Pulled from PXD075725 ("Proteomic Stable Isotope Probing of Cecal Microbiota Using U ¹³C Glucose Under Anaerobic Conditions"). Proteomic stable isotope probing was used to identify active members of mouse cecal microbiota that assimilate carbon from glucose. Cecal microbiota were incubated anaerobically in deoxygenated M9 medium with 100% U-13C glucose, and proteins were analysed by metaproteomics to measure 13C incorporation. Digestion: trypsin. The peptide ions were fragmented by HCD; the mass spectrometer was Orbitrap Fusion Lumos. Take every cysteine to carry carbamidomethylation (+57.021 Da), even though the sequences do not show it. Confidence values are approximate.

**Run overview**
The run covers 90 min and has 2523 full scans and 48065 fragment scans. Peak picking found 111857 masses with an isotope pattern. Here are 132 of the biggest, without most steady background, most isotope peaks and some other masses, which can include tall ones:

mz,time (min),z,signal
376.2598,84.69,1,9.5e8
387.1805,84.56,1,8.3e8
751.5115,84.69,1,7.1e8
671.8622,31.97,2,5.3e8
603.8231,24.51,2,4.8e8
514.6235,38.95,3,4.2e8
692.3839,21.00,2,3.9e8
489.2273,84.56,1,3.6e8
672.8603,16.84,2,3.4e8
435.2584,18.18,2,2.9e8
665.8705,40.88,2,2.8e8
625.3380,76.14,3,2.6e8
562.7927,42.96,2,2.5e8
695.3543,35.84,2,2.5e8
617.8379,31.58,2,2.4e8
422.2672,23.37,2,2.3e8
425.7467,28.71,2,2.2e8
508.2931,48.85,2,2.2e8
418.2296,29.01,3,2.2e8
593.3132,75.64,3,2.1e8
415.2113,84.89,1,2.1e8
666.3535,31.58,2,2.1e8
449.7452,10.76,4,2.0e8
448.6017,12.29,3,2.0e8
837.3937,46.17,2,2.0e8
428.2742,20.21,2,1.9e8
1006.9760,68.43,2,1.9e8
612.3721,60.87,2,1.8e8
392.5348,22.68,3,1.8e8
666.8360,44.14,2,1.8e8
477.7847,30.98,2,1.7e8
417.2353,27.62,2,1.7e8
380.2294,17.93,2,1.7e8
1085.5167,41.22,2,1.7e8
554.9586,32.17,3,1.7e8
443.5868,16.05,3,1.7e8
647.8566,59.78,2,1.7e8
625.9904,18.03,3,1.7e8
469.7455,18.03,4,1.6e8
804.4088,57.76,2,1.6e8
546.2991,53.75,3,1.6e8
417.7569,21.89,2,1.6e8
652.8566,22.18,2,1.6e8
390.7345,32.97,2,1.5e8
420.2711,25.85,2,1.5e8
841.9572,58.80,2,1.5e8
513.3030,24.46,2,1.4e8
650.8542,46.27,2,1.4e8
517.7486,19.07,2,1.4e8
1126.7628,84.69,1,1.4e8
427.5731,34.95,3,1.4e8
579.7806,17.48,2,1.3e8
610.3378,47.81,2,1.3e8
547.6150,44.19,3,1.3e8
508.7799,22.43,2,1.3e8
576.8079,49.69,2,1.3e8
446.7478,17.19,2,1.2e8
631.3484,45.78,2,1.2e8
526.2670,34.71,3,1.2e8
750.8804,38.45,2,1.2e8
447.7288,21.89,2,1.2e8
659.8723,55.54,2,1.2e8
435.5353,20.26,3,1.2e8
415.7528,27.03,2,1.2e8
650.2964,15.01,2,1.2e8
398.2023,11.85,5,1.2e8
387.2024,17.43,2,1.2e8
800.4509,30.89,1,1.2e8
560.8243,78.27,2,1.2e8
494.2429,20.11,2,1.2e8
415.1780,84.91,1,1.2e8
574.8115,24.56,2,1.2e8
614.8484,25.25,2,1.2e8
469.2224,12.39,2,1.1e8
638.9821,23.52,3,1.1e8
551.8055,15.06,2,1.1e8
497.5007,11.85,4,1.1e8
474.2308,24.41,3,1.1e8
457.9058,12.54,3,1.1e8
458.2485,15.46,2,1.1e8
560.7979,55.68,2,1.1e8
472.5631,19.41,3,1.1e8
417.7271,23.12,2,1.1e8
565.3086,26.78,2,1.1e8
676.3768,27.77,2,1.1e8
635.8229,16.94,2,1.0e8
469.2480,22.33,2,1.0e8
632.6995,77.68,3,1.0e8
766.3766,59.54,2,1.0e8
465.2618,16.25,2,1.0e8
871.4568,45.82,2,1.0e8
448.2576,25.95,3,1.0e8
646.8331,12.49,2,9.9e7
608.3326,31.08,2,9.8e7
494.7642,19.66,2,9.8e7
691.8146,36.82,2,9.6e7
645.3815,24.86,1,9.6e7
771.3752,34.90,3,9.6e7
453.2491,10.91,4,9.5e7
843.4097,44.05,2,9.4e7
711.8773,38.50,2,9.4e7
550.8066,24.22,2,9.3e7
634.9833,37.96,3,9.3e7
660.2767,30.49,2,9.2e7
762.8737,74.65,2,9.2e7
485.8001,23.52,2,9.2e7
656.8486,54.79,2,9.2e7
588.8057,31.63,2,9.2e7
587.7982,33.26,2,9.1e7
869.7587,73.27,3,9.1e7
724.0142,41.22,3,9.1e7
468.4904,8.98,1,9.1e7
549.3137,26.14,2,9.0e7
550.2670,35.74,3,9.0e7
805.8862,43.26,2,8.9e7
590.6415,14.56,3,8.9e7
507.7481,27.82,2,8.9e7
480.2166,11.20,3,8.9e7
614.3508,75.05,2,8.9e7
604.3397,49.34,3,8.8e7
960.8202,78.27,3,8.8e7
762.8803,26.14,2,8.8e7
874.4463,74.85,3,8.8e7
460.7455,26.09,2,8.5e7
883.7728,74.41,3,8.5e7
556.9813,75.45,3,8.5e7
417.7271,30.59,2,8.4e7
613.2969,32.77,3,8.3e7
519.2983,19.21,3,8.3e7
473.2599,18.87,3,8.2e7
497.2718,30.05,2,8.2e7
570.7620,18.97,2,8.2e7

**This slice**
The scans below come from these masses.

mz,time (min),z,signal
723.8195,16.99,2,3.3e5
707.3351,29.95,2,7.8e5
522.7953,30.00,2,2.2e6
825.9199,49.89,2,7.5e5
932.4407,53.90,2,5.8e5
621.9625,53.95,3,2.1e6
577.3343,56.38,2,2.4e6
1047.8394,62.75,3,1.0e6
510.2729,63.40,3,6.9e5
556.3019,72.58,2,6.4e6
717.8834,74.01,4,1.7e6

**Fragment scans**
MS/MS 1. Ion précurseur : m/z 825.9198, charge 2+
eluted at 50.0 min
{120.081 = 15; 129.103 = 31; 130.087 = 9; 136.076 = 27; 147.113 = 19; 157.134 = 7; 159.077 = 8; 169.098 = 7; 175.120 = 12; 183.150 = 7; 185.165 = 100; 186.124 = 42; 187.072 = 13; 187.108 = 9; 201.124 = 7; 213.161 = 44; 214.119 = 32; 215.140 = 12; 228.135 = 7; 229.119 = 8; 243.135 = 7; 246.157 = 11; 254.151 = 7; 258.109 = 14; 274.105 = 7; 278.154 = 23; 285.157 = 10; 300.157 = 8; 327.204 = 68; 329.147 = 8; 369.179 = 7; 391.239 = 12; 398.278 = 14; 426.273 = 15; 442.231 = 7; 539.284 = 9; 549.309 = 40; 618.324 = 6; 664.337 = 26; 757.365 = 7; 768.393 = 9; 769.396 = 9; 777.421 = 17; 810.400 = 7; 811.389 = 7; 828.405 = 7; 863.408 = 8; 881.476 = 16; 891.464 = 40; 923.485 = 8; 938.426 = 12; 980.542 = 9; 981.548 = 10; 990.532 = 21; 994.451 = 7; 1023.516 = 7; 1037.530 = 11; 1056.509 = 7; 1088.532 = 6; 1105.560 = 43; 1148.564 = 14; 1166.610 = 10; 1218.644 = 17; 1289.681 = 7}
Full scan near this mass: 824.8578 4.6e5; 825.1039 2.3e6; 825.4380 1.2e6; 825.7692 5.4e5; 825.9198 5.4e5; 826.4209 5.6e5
Marked peaks: 136.076: imm Y, 175.120: y1, 215.140: a2, 243.135: b2, 300.157: b3, 768.393: y6, 769.396: y6 M+1, 881.476: y7, 980.542: y8, 981.548: y8 M+1, 1166.610: y10
Plausible peptides:
1) IEGNADAVLTYSEIR 90%

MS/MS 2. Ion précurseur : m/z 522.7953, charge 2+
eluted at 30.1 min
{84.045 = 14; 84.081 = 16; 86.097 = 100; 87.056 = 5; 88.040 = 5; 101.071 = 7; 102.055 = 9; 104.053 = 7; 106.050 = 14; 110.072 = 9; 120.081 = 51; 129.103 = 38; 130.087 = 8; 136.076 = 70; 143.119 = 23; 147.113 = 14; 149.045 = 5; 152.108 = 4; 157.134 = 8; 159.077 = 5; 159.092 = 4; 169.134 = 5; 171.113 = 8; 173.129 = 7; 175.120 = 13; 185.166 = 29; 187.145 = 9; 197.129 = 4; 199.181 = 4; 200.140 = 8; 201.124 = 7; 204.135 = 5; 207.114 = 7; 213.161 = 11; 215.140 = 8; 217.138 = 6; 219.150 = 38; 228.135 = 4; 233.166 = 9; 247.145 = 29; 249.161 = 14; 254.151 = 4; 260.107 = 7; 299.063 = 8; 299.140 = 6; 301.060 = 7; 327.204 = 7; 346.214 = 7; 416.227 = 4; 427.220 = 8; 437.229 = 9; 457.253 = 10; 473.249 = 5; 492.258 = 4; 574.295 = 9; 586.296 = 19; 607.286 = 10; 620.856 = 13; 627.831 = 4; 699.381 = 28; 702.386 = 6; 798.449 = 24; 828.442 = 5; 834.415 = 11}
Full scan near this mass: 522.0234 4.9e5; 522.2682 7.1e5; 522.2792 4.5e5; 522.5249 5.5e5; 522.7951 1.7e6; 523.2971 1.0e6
Marked peaks: 84.045: imm E-18, 86.097: imm L/I, 87.056: imm N, 102.055: imm E, 120.081: imm F, 175.120: y1, 219.150: a2, 247.145: b2, 346.214: b3, 457.253: y4, 586.296: y5, 699.381: y6, 798.449: y7
Plausible peptides:
1) VFVLEANPR 99%

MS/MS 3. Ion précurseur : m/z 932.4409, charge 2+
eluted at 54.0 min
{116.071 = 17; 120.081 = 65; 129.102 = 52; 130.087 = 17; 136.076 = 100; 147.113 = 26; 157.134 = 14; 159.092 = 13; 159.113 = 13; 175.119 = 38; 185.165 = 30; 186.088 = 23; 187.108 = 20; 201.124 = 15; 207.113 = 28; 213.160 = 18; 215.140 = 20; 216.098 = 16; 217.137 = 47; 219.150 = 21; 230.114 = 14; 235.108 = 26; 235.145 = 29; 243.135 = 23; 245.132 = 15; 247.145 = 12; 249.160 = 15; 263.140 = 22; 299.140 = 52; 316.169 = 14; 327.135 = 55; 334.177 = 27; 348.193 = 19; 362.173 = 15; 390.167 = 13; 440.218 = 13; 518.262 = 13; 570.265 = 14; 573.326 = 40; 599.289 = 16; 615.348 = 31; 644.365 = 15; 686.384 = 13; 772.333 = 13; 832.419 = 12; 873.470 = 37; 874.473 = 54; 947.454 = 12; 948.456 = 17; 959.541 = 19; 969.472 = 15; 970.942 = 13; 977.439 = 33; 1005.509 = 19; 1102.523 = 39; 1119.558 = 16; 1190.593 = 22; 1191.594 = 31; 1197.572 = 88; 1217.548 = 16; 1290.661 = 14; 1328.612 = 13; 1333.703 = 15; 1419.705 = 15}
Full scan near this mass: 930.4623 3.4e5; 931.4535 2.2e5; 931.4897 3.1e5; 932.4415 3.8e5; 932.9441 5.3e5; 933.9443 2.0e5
Marked peaks: 120.081: imm F, 175.119: y1, 207.113: a2, 235.108: b2, 348.193: b3, 518.262: b5-18, 599.289: y10(2+), 832.419: y7, 969.472: y8, 1197.572: y10, 1328.612: y11
Plausible peptides:
1) SFITSMPMHDLSNVER 90%

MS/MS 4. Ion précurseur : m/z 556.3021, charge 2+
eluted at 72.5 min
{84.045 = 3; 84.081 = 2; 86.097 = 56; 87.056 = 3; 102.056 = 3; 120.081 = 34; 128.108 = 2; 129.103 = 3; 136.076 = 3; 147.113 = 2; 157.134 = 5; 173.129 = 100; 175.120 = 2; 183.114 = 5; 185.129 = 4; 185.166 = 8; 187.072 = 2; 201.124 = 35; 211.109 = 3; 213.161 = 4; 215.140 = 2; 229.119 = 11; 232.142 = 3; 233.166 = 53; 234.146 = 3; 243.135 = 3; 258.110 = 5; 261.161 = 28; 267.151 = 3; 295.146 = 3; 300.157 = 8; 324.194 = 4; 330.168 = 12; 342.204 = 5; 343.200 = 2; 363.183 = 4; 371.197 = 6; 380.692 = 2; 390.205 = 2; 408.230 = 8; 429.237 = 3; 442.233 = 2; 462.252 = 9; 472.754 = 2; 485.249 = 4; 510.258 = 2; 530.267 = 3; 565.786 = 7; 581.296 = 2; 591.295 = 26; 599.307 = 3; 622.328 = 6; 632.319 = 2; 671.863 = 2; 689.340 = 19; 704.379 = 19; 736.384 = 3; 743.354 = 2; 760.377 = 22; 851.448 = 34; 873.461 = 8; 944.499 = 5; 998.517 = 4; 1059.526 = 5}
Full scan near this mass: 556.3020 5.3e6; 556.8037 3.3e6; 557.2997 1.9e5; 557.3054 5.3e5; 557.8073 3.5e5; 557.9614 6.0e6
Marked peaks: 84.045: imm E-18, 86.097: imm L/I, 102.056: imm E, 120.081: imm F, 175.120: y1, 201.124: int EV-28, 211.109: int EV-18, 215.140: int IE-28, 229.119: int EV, 232.142: y2, 233.166: a2, 243.135: int IE, 261.161: b2, 267.151: int FF-28, 295.146: int FF, 324.194: int IEV-18, 342.204: int IEV, 363.183: y3, 390.205: int FIE, 408.230: b3, 462.252: y4, 591.295: y5, 704.379: y6, 851.448: y7, 998.517: y8
Plausible peptides:
1) LFFIEVMGR 99%

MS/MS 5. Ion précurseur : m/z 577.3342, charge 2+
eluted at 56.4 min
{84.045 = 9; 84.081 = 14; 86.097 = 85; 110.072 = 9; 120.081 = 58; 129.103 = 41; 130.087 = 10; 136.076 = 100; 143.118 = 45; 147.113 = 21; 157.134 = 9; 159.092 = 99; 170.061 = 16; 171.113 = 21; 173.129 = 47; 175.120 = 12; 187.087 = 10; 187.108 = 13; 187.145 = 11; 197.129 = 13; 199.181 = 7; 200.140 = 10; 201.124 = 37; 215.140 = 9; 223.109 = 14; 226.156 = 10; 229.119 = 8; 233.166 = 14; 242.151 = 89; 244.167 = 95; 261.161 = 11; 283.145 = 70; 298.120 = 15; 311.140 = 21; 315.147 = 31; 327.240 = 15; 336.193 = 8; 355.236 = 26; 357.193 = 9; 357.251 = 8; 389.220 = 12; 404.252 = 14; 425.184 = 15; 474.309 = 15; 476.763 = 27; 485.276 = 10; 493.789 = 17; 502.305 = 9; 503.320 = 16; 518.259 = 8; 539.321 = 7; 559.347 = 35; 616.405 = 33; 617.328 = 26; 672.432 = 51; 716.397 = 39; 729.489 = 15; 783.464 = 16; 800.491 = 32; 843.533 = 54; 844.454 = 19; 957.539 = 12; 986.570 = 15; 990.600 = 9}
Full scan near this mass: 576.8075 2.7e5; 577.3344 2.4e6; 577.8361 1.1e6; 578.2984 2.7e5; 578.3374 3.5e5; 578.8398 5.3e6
Marked peaks: 84.081: imm K-17, 86.097: imm L/I, 120.081: imm F, 129.103: y1-18, 130.087: y1-17, 136.076: imm Y, 147.113: y1, 283.145: a2, 311.140: b2, 404.252: y4, 425.184: b3, 503.320: y5, 616.405: y6, 729.489: y7, 843.533: y8, 990.600: y9
Plausible peptides:
1) YFNILVTGVK 99%

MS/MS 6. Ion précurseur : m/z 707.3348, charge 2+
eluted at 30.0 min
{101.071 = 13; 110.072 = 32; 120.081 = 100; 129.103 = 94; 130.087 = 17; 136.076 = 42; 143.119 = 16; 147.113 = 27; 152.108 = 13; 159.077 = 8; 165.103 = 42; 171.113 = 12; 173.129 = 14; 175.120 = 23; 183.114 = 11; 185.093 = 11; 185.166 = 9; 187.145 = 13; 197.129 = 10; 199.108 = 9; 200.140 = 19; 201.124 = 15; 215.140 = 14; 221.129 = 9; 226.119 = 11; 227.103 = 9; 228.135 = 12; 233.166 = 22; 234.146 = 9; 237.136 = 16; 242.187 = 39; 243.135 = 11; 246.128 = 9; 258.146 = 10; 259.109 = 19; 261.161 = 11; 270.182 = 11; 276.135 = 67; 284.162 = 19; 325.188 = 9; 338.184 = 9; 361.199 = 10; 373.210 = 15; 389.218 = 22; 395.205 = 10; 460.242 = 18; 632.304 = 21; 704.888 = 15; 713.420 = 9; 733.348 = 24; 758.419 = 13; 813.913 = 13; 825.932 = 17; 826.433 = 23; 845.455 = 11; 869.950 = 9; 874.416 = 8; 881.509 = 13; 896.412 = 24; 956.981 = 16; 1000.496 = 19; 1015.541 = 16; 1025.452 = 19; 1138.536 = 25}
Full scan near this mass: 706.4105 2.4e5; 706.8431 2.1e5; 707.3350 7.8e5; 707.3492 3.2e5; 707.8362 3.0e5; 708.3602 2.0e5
Marked peaks: 101.071: imm Q, 120.081: imm F, 129.103: y1-18, 130.087: y1-17, 136.076: imm Y, 147.113: y1, 258.146: y2-17, 259.109: b2-17, 276.135: b2, 389.218: b3, 632.304: y6, 733.348: y7, 896.412: y8, 1025.452: b9, 1138.536: y10
Plausible peptides:
1) FQLEYTGADNQK 99%

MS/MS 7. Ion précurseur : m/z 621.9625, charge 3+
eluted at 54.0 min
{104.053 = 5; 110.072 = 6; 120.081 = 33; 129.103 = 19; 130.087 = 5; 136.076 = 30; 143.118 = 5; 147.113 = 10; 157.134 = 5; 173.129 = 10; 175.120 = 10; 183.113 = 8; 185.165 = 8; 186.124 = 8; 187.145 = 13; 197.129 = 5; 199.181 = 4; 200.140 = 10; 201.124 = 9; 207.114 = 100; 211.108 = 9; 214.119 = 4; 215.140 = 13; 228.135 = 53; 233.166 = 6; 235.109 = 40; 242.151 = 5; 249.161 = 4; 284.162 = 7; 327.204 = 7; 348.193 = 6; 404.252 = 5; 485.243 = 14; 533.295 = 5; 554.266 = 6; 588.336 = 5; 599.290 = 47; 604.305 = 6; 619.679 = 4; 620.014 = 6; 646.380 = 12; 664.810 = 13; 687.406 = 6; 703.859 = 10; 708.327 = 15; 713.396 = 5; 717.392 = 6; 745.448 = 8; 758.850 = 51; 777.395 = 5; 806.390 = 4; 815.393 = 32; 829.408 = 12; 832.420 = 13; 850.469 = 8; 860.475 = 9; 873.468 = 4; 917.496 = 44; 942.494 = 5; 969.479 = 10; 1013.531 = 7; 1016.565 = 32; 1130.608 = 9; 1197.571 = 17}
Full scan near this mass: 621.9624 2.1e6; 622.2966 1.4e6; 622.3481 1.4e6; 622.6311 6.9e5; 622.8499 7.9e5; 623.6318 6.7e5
Same neutral mass as scan 3, in a different charge state and at about the same time. Shared peaks include scan 3's b2, b3, y1, y7, y8, y10 and y10(2+).
Marked peaks: 104.053: imm M, 110.072: imm H, 120.081: imm F, 173.129: int LS-28, 175.120: y1, 183.113: int LS-18, 186.124: int NV-28, 187.145: int IT-28, 197.129: int IT-18, 201.124: int LS, 207.114: a2, 214.119: int NV, 215.140: int IT, 235.109: b2, 348.193: b3, 485.243: y8(2+), 599.290: y10(2+), 604.305: y5, 664.810: y11(2+), 708.327: y12(2+), 717.392: y6, 758.850: y13(2+), 806.390: y14-18(2+), 815.393: y14(2+), 832.420: y7, 969.479: y8, 1197.571: y10
Plausible peptides:
1) SFITSMPMHDLSNVER 99%

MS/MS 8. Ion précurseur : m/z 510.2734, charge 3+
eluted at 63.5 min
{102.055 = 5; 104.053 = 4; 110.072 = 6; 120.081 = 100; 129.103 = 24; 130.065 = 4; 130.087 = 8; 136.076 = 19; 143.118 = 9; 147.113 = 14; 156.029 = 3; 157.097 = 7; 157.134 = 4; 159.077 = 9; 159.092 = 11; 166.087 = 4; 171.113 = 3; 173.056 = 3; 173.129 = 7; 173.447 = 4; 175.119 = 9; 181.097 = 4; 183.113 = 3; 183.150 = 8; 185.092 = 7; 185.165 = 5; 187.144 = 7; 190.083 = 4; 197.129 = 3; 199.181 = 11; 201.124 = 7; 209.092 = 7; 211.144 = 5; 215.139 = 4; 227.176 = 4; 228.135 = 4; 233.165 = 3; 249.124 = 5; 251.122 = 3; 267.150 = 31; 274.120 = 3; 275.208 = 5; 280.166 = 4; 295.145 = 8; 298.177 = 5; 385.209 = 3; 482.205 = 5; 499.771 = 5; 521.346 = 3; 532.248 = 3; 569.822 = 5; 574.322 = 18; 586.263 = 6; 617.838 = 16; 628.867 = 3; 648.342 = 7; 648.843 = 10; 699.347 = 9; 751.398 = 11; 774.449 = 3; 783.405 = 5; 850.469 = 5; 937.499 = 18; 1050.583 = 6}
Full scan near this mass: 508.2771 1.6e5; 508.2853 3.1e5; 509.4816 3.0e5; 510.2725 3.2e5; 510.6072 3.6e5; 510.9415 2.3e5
Marked peaks: 120.081: imm F, 129.103: y1-18, 130.087: y1-17, 147.113: y1, 157.097: int SP-28, 173.129: int LS-28, 183.113: int LS-18, 183.150: int PL-28, 185.092: int SP, 201.124: int LS, 211.144: int PL, 267.150: a2, 275.208: y2, 280.166: int SPL-18, 295.145: b2, 298.177: int SPL, 385.209: int SPLS, 521.346: y4, 574.322: y10(2+), 617.838: y11(2+), 751.398: y6, 850.469: y7, 937.499: y8, 1050.583: y9
Plausible peptides:
1) FFSPLSVDDFVKK 75%

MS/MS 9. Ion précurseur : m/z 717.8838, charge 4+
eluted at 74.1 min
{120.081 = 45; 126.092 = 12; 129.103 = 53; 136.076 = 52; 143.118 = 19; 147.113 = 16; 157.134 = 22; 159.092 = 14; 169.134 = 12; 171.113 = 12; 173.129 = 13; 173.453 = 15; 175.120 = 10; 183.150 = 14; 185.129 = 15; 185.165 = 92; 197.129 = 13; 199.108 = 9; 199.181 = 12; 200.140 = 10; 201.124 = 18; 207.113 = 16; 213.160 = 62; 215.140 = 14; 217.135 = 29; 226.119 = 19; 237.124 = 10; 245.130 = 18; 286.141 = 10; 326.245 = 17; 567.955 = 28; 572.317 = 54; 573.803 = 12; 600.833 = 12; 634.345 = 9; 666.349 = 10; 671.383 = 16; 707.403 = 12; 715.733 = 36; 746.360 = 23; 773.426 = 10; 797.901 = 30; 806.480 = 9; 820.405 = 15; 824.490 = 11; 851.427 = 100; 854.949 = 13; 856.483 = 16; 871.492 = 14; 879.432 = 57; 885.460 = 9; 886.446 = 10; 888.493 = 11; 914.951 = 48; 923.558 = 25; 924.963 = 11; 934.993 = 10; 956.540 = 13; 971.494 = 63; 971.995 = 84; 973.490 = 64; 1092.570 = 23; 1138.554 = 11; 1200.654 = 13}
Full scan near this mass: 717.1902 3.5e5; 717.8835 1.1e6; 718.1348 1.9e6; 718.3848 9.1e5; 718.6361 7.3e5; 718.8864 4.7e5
Marked peaks: 120.081: imm F, 129.103: y1-18, 147.113: y1, 159.092: imm W, 286.141: int VGE, 567.955: y15(3+), 572.317: y5-18, 746.360: y13(2+), 806.480: b8-18, 824.490: b8, 851.427: y15(2+), 923.558: b9, 924.963: y16(2+), 973.490: y17(2+)
Plausible peptides:
1) LKPVGEISVPFPISDIDEARDVSAWK 60%

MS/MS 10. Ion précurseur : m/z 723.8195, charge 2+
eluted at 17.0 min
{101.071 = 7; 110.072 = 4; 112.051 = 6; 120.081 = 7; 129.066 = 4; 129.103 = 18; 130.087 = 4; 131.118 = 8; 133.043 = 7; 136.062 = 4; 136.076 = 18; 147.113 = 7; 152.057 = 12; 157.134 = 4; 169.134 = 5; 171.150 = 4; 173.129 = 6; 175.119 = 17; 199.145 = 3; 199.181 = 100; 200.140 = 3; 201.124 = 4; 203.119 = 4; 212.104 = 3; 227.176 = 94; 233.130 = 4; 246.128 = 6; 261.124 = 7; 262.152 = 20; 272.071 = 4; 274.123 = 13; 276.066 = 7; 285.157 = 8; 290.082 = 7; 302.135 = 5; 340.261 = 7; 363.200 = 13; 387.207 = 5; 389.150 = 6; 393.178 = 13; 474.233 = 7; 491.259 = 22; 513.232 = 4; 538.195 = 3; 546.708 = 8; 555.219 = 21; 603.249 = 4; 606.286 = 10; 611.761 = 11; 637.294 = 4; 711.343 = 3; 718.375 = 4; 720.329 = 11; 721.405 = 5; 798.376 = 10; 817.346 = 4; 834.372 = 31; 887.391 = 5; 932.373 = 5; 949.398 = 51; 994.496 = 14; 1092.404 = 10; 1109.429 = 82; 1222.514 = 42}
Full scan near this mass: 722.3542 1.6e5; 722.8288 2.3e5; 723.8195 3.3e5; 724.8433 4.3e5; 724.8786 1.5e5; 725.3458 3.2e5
Marked peaks: 101.071: imm Q, 133.043: imm C(cam), 136.076: imm Y, 175.119: y1, 262.152: y2, 272.071: b2-18, 290.082: b2, 637.294: y5-17, 711.343: y6, 798.376: y7, 994.496: y9
Plausible peptides:
1) ECYPVSGQTYSR 90%

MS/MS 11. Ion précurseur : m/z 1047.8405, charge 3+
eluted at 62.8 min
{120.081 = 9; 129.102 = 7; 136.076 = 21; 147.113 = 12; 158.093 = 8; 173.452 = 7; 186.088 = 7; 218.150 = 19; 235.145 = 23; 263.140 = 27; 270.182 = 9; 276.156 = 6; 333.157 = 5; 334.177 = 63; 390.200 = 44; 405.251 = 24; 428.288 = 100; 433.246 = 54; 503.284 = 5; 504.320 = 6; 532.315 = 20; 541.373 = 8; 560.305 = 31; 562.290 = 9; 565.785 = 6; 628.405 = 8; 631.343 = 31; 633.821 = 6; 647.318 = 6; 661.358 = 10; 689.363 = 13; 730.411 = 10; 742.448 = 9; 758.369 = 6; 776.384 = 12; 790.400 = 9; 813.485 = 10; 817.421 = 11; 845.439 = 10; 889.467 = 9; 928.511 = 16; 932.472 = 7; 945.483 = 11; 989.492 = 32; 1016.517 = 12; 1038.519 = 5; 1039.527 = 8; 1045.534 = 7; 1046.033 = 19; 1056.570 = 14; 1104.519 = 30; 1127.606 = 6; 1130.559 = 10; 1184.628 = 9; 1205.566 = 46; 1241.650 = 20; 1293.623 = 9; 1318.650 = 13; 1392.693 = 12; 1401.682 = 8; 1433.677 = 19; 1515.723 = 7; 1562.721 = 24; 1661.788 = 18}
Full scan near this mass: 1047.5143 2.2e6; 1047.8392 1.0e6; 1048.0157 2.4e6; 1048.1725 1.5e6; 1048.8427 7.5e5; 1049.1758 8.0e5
Marked peaks: 120.081: imm F, 129.102: y1-18, 136.076: imm Y, 147.113: y1, 158.093: a2, 186.088: b2, 218.150: y2, 333.157: b3, 334.177: int VSF, 428.288: y4, 541.373: y5, 565.785: b11(2+), 628.405: y6, 647.318: b12(2+), 689.363: b6, 742.448: y7, 758.369: y15(2+), 813.485: y8, 817.421: b7, 928.511: y9, 945.483: b8, 1016.517: b9, 1056.570: y10, 1127.606: y11, 1130.559: b11, 1184.628: y12, 1241.650: y13, 1293.623: b12, 1392.693: b13, 1401.682: y14, 1515.723: y15
Plausible peptides:
1) NAFDKIQQAGGYVSFNCGGAQDANSLPIAK 99%

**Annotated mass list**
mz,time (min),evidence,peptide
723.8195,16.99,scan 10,ECYPVSGQTYSR
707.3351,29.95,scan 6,FQLEYTGADNQK
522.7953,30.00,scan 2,VFVLEANPR
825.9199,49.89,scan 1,IEGNADAVLTYSEIR
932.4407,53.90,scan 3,SFITSMPMHDLSNVER
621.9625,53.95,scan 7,SFITSMPMHDLSNVER
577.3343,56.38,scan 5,YFNILVTGVK
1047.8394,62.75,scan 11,NAFDKIQQAGGYVSFNCGGAQDANSLPIAK
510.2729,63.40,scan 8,FFSPLSVDDFVKK (uncertain)
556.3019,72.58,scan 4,LFFIEVMGR
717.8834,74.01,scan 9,LKPVGEISVPFPISDIDEARDVSAWK (uncertain)